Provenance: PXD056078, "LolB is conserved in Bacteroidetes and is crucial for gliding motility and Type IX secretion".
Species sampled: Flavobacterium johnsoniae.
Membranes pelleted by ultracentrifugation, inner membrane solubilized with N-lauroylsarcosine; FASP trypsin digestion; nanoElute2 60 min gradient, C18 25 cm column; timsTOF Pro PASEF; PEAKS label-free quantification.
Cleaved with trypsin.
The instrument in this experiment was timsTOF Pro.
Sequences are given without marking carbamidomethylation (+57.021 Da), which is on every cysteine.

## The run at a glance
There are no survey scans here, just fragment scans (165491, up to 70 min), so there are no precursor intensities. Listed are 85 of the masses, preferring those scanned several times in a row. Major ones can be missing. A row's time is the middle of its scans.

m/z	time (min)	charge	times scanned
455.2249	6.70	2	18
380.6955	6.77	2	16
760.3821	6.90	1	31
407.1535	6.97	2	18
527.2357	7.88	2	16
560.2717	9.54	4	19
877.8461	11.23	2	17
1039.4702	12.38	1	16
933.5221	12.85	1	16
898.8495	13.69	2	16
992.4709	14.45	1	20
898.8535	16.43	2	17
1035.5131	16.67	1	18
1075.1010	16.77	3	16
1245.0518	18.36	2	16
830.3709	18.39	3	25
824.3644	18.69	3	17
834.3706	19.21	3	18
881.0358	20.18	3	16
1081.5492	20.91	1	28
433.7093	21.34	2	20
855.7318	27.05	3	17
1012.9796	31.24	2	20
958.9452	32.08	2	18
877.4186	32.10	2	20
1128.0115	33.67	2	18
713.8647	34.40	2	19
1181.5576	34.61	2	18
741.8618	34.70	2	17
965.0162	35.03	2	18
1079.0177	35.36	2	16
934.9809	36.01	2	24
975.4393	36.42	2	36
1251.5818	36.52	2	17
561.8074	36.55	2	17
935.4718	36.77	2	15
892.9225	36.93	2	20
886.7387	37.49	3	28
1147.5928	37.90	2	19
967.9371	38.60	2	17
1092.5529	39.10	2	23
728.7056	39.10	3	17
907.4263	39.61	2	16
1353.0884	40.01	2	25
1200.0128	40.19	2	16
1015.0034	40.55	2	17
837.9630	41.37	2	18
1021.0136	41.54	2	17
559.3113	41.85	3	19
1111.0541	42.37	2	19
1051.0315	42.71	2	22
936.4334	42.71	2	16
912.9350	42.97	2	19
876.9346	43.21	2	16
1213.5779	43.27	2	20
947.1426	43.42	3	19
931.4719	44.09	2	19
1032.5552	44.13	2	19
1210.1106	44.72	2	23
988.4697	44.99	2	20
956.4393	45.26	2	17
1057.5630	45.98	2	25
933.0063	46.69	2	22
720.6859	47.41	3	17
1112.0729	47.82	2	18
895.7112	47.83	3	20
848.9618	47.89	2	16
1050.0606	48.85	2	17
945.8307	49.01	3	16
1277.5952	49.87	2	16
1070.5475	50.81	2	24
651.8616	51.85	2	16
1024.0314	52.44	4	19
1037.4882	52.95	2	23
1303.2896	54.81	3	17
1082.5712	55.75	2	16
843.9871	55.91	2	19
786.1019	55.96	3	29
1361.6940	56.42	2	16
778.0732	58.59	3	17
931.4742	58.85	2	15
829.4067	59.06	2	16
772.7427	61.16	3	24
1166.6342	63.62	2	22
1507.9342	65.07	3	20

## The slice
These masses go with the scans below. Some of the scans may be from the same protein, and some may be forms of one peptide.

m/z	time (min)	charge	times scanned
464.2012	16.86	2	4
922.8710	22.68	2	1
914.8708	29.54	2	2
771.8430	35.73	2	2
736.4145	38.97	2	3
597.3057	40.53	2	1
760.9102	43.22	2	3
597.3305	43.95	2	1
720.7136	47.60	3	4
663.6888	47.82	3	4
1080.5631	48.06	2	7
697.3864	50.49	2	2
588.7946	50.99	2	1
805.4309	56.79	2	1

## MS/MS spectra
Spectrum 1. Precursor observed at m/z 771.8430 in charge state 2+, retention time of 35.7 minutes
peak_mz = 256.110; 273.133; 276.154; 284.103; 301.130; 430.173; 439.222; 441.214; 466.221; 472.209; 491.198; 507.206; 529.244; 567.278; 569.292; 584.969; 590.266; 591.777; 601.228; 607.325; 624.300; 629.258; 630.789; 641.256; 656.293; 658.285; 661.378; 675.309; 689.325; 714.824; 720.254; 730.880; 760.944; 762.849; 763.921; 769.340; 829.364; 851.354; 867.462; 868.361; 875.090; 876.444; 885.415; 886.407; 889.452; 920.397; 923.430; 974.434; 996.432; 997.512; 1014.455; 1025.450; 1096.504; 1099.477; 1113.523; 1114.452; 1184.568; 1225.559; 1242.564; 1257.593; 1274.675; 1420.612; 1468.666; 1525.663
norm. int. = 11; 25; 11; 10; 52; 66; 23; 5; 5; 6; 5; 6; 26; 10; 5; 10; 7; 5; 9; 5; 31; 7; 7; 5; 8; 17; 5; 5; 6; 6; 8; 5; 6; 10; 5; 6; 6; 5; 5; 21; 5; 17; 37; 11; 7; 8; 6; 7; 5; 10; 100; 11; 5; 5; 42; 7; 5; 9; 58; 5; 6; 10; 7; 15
Marked peaks: 273.13 a2, 276.15 y2, 284.10 b2-NH3, 301.13 b2, 430.17 b3, 439.22 y3, 529.24 b4, 567.28 y4, 624.30 y5, 641.26 b5-NH3, 658.29 b5, 714.82 y11 2+, 762.85 precursor-H2O 2+, 885.42 y7, 1014.46 y8, 1096.50 y9-NH3, 1113.52 y9, 1242.56 y10
Interpretation: NWEVENFGQYEK 99%

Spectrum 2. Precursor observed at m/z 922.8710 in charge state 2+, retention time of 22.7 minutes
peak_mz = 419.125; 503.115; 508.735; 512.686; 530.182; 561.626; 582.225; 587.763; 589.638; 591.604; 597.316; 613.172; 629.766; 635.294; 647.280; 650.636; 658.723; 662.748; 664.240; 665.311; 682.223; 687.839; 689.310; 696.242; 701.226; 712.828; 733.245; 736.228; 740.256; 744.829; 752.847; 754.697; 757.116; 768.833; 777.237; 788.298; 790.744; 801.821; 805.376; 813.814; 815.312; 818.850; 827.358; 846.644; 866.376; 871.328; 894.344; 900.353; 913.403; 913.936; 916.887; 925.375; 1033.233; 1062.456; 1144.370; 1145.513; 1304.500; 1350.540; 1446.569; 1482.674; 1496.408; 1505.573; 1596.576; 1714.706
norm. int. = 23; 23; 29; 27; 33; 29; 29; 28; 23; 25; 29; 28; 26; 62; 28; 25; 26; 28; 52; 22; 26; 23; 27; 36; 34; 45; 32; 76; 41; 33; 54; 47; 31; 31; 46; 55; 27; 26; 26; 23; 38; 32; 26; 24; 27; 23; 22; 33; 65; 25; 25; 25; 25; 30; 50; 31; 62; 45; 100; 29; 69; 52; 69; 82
Marked peaks: 635.29 y5-H2O, 801.82 y13 2+, 827.36 y7, 871.33 b8, 1350.54 y11-H2O
Interpretation: NAGAYCFSM(ox)SSNYNSR 60%; else anything else 40%

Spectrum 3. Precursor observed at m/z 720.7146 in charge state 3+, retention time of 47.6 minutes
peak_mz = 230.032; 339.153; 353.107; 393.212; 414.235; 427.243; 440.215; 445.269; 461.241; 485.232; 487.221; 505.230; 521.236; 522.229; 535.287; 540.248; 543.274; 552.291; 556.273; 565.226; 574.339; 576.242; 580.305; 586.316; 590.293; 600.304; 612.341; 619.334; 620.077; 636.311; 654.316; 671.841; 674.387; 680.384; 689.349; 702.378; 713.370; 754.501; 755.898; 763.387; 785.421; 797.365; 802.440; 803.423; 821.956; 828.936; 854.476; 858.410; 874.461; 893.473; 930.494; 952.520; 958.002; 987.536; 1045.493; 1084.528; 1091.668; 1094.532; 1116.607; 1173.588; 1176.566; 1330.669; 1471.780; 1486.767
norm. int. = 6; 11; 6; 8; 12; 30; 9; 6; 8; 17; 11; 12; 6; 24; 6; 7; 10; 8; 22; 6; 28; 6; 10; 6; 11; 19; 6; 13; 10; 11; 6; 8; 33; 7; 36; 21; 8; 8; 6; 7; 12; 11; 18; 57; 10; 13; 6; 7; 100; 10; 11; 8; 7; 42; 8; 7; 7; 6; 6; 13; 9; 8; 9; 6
Marked peaks: 393.21 y7-H2O 2+, 414.24 internal TQAI, 445.27 y4, 461.24 internal FEIA, 487.22 b4-H2O, 505.23 b4, 600.30 b5-H2O, 674.39 y6, 689.35 b6, 763.39 y14-NH3 2+, 785.42 y7-H2O, 802.44 b7, 803.42 y7, 874.46 y8, 930.49 b8, 958.00 y17-NH3 2+, 987.54 y9, 1116.61 y10, 1173.59 b10, 1471.78 y13, 1486.77 b13
Interpretation: EVFEIALQNEIAETQAINK 75%; else anything else 25%

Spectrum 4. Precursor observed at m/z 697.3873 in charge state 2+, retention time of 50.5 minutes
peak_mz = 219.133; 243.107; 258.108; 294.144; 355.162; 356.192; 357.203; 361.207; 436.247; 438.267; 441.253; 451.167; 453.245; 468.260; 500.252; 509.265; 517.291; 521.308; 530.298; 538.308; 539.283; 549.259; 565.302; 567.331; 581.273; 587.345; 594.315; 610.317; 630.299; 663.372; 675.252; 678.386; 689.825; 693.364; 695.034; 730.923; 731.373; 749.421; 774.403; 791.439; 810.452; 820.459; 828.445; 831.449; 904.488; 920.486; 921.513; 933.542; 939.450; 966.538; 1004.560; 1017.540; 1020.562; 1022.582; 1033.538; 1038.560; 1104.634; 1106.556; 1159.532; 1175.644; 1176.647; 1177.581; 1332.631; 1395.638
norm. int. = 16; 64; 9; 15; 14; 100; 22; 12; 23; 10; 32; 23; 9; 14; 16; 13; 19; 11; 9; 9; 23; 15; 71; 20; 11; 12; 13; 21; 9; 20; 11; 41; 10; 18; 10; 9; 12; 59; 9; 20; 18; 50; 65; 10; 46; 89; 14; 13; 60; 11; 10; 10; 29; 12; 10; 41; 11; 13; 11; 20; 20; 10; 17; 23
Marked peaks: 219.13 y2, 243.11 b2, 355.16 internal PQE, 356.19 b3, 361.21 y4, 453.25 b4, 539.28 internal PQEIA, 610.32 internal PQEIAA, 791.44 b7, 828.45 y8, 920.49 b8, 1020.56 y10-H2O, 1175.64 b11, 1176.65 b11 13C
Interpretation: NQIPLPQEIAATV 99%

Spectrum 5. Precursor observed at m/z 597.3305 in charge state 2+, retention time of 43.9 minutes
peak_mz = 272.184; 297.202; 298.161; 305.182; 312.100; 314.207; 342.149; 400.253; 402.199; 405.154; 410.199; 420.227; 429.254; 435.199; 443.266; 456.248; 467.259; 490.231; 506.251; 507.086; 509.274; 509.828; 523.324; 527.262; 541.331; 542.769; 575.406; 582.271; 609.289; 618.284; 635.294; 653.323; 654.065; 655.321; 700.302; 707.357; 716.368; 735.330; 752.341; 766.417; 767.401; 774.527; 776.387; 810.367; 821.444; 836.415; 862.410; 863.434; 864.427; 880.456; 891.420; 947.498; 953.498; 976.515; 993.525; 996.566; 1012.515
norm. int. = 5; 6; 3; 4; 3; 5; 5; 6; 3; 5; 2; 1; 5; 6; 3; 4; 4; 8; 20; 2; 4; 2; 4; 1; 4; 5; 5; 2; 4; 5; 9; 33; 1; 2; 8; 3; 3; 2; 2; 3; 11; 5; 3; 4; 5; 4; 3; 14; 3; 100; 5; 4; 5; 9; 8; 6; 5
Marked peaks: 305.18 y3, 314.21 b3, 402.20 y4-NH3, 506.25 y5, 523.32 b5-H2O, 541.33 b5, 653.32 y6, 766.42 y7, 863.43 y8-NH3, 880.46 y8, 976.52 y9-NH3, 993.53 y9
Interpretation: SLINLFSNGTK 99%

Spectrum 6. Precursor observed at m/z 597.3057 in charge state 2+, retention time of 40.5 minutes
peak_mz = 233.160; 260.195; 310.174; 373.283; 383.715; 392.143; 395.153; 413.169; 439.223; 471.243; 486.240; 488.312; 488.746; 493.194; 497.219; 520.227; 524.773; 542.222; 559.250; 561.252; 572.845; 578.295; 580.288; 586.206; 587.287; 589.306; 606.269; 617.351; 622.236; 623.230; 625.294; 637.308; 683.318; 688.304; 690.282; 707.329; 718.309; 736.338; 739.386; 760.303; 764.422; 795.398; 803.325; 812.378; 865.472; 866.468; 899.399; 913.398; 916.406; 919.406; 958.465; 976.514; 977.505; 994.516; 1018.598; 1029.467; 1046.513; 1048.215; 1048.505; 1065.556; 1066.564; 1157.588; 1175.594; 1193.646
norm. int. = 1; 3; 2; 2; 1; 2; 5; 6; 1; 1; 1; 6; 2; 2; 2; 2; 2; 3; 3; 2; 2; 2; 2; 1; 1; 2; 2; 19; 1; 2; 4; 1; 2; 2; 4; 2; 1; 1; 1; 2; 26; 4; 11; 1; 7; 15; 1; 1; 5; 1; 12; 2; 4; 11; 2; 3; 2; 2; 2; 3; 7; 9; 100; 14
Marked peaks: 260.20 y2, 373.28 y3, 413.17 b4-NH3, 488.31 y4, 493.19 internal TFED, 524.77 y9-NH3 2+, 559.25 b5-H2O, 617.35 y5, 688.30 b6-H2O, 764.42 y6, 803.33 b7-H2O, 865.47 y7, 916.41 b8-H2O, 976.51 y8-H2O, 994.52 y8, 1065.56 y9
Interpretation: QAETFEDLLK 99%

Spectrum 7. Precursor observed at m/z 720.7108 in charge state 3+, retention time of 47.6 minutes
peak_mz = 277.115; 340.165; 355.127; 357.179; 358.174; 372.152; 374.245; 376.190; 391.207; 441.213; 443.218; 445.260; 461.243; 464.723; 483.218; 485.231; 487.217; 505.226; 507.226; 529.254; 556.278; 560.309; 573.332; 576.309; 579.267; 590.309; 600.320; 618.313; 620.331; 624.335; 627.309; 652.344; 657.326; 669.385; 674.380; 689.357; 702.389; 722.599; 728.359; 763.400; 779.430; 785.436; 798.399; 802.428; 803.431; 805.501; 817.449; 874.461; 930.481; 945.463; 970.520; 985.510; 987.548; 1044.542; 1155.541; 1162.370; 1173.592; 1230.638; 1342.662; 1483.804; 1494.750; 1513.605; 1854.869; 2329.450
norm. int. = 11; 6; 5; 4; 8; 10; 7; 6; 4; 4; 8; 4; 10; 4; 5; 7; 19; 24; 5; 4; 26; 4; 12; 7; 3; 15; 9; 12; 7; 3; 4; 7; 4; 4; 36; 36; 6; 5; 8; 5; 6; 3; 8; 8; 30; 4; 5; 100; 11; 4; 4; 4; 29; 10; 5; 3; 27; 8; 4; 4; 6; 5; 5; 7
Marked peaks: 357.18 internal NEI, 358.17 b3-H2O, 372.15 internal QNE, 374.25 y3, 376.19 b3, 461.24 internal FEIA, 487.22 b4-H2O, 505.23 b4, 573.33 y5, 618.31 b5, 674.38 y6, 689.36 b6, 763.40 y14-NH3 2+, 802.43 b7, 803.43 y7, 874.46 y8, 930.48 b8, 970.52 y9-NH3, 987.55 y9, 1044.54 b9, 1173.59 b10, 1230.64 y11
Interpretation: EVFEIALQNEIAETQAINK 75%; else anything else 25%

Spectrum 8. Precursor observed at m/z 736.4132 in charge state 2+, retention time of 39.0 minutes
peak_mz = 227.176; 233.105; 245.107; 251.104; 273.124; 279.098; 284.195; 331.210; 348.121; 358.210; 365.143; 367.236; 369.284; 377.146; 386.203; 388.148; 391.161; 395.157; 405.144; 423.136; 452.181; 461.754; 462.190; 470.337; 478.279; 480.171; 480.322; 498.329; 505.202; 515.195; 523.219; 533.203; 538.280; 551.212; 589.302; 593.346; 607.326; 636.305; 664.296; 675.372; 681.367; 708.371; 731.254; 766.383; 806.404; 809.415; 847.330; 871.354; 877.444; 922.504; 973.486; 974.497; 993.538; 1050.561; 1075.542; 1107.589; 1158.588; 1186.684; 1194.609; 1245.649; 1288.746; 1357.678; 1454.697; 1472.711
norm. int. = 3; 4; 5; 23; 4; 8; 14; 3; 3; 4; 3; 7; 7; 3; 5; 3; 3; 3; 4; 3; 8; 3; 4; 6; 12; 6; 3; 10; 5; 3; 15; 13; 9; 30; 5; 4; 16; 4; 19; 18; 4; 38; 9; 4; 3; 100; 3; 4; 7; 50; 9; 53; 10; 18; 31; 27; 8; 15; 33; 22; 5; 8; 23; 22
Marked peaks: 227.18 b2, 284.20 b3, 470.34 a5, 480.32 b5-H2O, 498.33 b5, 538.28 y11 2+, 675.37 y7, 806.40 y8, 877.44 y9, 974.50 y10, 1075.54 y11, 1107.59 b12-H2O, 1194.61 b13-H2O, 1245.65 y13
Interpretation: IIGITPAMPSGSSLK 99%

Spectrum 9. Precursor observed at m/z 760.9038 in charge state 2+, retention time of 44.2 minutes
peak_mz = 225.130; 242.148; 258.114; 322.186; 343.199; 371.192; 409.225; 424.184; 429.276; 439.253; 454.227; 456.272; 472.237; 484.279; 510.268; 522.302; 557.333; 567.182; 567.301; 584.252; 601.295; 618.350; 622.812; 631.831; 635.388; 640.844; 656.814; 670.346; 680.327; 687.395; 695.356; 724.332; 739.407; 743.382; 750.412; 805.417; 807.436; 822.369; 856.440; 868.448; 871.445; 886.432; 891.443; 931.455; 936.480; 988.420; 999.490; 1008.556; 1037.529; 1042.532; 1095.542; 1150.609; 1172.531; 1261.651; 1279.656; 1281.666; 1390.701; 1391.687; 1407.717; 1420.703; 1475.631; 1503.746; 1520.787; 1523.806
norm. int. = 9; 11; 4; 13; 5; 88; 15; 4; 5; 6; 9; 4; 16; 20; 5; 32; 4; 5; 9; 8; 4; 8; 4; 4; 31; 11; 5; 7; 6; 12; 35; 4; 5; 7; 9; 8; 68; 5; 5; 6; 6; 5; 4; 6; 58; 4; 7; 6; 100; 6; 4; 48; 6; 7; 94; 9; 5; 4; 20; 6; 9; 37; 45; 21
Marked peaks: 242.15 b2, 322.19 y2, 343.20 a3, 371.19 b3, 409.23 y3, 472.24 internal QEIT, 484.28 b4, 510.27 y9-H2O 2+, 522.30 y4, 567.30 y10-NH3 2+, 618.35 y5-NH3, 635.39 y5, 695.36 y12-H2O 2+, 750.41 y6, 807.44 y7, 886.43 b8, 936.48 y8, 999.49 b9, 1037.53 y9, 1095.54 b10-NH3, 1150.61 y10, 1261.65 y11-H2O, 1279.66 y11, 1390.70 y12-NH3, 1407.72 y12, 1520.79 precursor
Interpretation: IQEITEGDILSFR 99%

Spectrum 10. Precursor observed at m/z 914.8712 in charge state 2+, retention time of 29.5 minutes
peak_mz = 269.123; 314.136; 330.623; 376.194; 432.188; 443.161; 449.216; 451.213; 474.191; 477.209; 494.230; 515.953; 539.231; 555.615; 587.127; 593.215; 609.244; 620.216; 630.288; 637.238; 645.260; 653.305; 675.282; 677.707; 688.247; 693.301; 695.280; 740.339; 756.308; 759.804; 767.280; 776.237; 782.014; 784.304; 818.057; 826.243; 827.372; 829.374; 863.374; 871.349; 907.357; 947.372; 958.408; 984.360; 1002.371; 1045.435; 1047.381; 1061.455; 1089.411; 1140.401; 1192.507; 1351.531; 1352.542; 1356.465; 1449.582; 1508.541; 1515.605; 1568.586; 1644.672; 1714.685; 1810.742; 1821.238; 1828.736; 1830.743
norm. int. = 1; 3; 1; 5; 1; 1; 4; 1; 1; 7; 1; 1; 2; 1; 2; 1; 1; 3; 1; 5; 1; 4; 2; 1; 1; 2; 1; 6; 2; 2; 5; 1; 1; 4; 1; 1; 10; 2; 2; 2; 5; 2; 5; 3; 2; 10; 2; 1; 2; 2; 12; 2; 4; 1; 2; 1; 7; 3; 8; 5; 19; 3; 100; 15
Marked peaks: 376.19 y3, 449.22 a5, 477.21 b5, 609.24 a6, 620.22 b6-NH3, 637.24 b6, 653.31 y5, 740.34 y6, 767.28 b7-NH3, 784.30 b7, 827.37 y7, 871.35 b8, 958.41 y8, 984.36 b9-H2O, 1002.37 b9, 1045.44 y9, 1089.41 b10, 1192.51 y10, 1352.54 y11, 1515.61 y12, 1714.69 y15, 1828.74 precursor
Interpretation: NAGAYCFSMSSNYNSR 99%

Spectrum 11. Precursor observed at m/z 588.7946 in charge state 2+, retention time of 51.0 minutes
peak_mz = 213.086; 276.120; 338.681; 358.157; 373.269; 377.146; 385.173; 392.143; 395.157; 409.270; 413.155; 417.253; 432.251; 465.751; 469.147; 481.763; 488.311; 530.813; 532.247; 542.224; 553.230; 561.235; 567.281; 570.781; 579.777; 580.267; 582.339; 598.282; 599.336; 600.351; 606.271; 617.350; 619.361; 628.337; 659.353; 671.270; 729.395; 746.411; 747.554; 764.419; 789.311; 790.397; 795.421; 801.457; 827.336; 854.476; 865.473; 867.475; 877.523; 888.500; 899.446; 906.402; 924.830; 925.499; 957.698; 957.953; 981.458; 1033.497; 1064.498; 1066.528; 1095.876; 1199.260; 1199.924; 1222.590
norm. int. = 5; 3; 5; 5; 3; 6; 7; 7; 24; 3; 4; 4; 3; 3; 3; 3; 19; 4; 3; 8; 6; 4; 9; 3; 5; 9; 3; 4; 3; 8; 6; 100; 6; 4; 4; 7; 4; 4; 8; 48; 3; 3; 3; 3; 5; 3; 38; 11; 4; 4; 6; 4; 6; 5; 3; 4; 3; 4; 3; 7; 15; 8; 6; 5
Relative to scan 6, this peptide measures about 17.02 Da lighter. The peaks in common include that scan's y4, y5, y6 and y7.
Marked peaks: 392.14 internal FED, 395.16 b4-H2O, 488.31 y4, 542.22 b5-H2O, 579.78 precursor-H2O 2+, 599.34 y5-H2O, 617.35 y5, 671.27 b6-H2O, 746.41 y6-H2O, 764.42 y6, 865.47 y7
Interpretation: (pyro)-QAETFEDLLK 90%

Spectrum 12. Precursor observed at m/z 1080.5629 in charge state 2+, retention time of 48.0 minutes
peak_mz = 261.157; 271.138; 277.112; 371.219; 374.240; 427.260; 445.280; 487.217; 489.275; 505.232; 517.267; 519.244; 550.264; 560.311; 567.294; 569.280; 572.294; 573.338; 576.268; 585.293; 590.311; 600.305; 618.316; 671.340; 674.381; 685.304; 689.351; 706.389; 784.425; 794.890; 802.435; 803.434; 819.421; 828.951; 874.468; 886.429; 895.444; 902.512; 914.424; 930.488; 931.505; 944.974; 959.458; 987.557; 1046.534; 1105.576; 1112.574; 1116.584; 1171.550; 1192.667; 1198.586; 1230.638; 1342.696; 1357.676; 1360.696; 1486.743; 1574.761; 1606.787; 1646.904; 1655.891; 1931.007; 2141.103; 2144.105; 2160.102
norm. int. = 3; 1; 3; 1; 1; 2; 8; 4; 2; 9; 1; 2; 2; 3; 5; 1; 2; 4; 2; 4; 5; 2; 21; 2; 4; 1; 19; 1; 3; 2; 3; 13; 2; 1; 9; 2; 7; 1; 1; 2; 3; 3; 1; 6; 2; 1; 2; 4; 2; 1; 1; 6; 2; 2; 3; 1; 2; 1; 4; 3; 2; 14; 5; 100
Marked peaks: 261.16 y2, 374.24 y3, 445.28 y4, 487.22 b4-H2O, 489.28 internal VFEI, 505.23 b4, 573.34 y5, 600.31 b5-H2O, 618.32 b5, 671.34 b6-H2O, 674.38 y6, 689.35 b6, 784.43 b7-H2O, 802.44 b7, 803.43 y7, 874.47 y8, 930.49 b8, 987.56 y9, 1116.58 y10, 1230.64 y11, 1486.74 b13, 1655.89 y15
Interpretation: EVFEIALQNEIAETQAINK 75%; else anything else 25%

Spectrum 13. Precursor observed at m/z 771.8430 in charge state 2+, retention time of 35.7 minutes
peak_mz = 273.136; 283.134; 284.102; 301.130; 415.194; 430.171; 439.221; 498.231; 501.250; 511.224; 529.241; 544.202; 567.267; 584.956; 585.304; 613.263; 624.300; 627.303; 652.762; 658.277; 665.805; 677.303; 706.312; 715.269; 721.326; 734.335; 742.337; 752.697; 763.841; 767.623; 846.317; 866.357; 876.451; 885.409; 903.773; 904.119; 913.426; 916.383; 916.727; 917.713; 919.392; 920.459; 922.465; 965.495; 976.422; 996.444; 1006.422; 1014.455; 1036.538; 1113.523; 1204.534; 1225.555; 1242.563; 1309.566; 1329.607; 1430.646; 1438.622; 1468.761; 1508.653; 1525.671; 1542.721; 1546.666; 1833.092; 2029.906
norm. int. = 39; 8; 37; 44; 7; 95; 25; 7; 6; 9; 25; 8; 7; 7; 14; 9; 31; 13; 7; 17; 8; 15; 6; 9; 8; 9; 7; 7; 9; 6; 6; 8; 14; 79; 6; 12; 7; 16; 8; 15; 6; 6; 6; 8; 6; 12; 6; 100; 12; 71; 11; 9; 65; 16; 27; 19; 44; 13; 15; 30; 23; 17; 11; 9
The same precursor as scan 1 and at about the same time. The peaks in common include that scan's b4, b5, y3, y5, y7, y8, y9 and y10.
Marked peaks: 273.14 a2, 284.10 b2-NH3, 301.13 b2, 430.17 b3, 439.22 y3, 501.25 a4, 511.22 b4-H2O, 529.24 b4, 624.30 y5, 658.28 b5, 706.31 y11-NH3 2+, 885.41 y7, 919.39 b7, 976.42 b8, 996.44 y8-H2O, 1014.46 y8, 1113.52 y9, 1225.56 y10-NH3, 1242.56 y10
Interpretation: NWEVENFGQYEK 99%

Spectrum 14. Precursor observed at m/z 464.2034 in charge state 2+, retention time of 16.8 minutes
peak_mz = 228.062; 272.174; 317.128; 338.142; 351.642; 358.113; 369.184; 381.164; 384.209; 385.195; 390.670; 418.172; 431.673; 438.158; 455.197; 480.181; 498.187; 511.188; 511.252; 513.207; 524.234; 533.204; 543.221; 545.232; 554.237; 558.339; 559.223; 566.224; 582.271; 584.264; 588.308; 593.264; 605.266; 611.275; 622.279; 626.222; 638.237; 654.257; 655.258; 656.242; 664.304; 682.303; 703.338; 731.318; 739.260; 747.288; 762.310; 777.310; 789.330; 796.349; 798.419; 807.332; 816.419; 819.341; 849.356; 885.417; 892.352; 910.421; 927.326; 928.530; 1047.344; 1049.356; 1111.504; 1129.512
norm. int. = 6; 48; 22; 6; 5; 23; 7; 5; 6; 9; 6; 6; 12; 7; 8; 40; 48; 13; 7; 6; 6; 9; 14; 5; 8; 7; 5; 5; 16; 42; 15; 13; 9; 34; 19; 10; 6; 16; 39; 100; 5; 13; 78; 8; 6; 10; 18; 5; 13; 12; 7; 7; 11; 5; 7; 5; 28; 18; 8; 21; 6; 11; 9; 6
Marked peaks: none
Interpretation: no peptide assigned

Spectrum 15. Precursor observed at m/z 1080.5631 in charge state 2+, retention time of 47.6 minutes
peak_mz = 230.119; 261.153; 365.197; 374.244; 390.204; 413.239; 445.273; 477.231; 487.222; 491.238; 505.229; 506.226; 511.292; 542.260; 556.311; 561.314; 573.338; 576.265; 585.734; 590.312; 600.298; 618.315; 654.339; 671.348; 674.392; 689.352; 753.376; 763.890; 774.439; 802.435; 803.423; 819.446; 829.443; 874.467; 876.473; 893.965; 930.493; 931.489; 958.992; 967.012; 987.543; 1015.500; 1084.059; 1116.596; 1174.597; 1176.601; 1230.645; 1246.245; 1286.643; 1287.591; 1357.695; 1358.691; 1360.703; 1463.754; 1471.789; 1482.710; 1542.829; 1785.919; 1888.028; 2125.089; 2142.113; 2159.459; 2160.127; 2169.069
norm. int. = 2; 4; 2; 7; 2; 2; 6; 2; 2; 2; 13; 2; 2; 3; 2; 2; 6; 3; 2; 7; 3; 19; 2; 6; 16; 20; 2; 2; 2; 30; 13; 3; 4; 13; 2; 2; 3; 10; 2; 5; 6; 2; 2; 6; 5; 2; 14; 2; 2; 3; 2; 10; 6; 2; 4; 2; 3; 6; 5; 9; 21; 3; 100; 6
Marked peaks: 261.15 y2, 374.24 y3, 390.20 internal FEI, 445.27 y4, 487.22 b4-H2O, 505.23 b4, 556.31 y5-NH3, 573.34 y5, 600.30 b5-H2O, 618.32 b5, 671.35 b6-H2O, 674.39 y6, 689.35 b6, 774.44 a7, 802.44 b7, 803.42 y7, 819.45 y15-H2O 2+, 874.47 y8, 930.49 b8, 987.54 y9, 1116.60 y10, 1230.65 y11, 1286.64 b11, 1357.70 b12, 1358.69 y12, 1471.79 y13, 1542.83 y14, 2160.13 precursor
Interpretation: EVFEIALQNEIAETQAINK 75%; else anything else 25%

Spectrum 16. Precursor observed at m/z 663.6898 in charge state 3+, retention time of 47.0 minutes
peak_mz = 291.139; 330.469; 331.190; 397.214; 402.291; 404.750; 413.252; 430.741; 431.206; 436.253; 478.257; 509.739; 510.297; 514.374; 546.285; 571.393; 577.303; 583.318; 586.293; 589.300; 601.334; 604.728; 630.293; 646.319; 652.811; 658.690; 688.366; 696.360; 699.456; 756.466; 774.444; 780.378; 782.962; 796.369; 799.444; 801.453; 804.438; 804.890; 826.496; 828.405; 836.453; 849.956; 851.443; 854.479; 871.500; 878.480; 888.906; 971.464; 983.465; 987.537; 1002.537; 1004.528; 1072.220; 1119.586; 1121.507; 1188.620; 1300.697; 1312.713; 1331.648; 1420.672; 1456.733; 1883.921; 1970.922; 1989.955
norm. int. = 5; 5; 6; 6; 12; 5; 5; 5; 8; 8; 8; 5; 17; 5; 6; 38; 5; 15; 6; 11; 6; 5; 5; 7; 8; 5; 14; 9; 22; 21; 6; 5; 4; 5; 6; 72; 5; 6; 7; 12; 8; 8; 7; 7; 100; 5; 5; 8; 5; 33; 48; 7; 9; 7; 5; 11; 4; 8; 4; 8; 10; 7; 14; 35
Marked peaks: 436.25 y8 2+, 514.37 y4, 571.39 y5, 586.29 y10-NH3 2+, 589.30 b5, 688.37 b6, 699.46 y6, 756.47 y7, 801.45 b7, 851.44 b15 2+, 854.48 y8-NH3, 871.50 y8, 987.54 b8, 1002.54 y9, 1188.62 y10
Interpretation: YKPAEVLWMN(deam)GQGILIR 99%

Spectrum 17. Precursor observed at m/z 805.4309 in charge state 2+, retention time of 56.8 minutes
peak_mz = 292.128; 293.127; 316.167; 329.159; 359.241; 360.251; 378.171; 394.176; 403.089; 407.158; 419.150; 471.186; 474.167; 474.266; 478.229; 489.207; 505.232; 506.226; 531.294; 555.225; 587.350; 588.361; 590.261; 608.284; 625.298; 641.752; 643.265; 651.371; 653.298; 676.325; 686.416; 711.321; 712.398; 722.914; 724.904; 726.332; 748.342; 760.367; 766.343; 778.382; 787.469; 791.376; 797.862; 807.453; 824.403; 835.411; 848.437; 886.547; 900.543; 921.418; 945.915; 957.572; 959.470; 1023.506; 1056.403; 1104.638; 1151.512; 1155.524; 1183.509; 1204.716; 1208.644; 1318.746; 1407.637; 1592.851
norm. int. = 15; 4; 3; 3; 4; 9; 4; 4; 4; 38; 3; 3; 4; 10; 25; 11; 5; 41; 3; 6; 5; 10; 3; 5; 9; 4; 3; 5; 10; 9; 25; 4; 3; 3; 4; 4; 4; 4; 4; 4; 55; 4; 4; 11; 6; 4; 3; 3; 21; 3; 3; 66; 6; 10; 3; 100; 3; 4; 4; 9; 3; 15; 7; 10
Marked peaks: 292.13 b2, 359.24 y3, 407.16 b3, 474.27 y4, 478.23 a4, 489.21 b4-NH3, 506.23 b4, 587.35 y5, 625.30 a5, 651.37 y12-NH3 2+, 653.30 b5, 686.42 y6, 787.47 y7, 900.54 y8, 957.57 y9, 1023.51 b9, 1104.64 y10, 1318.75 y12
Interpretation: YQDVFGLTVLDLAR 99%

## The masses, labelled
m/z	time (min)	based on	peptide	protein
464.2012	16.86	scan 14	unassigned	-
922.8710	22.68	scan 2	NAGAYCFSM(ox)SSNYNSR (uncertain)	lysA, if the peptide is right
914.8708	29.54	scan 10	NAGAYCFSMSSNYNSR	lysA
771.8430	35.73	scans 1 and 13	NWEVENFGQYEK	dxs
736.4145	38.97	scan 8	IIGITPAMPSGSSLK	dxs
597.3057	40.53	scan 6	QAETFEDLLK	lysA
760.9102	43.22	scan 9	IQEITEGDILSFR	lysA
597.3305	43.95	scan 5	SLINLFSNGTK	dxs
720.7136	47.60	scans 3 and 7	EVFEIALQNEIAETQAINK (uncertain)	-
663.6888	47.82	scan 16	YKPAEVLWMN(deam)GQGILIR	lysA
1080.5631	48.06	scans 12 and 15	EVFEIALQNEIAETQAINK (uncertain)	-
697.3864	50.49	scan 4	NQIPLPQEIAATV	lysA
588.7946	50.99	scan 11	(pyro)-QAETFEDLLK	lysA
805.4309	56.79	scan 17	YQDVFGLTVLDLAR	dxs

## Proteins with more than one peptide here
- Scans 1, 5, 8, 13 and 17: 4 peptides of 1-deoxy-D-xylulose-5-phosphate synthase (dxs, A0A1M5GGZ7). These scans cover residues 287-300, 305-319, 451-462 and 585-595 of its 595 residues.
- Scans 4, 6, 9, 10, 11 and 16: 5 peptides of Diaminopimelate decarboxylase (lysA, A5FHY9). These scans cover residues 339-407 of its 407 residues. Scan 2 may belong here too.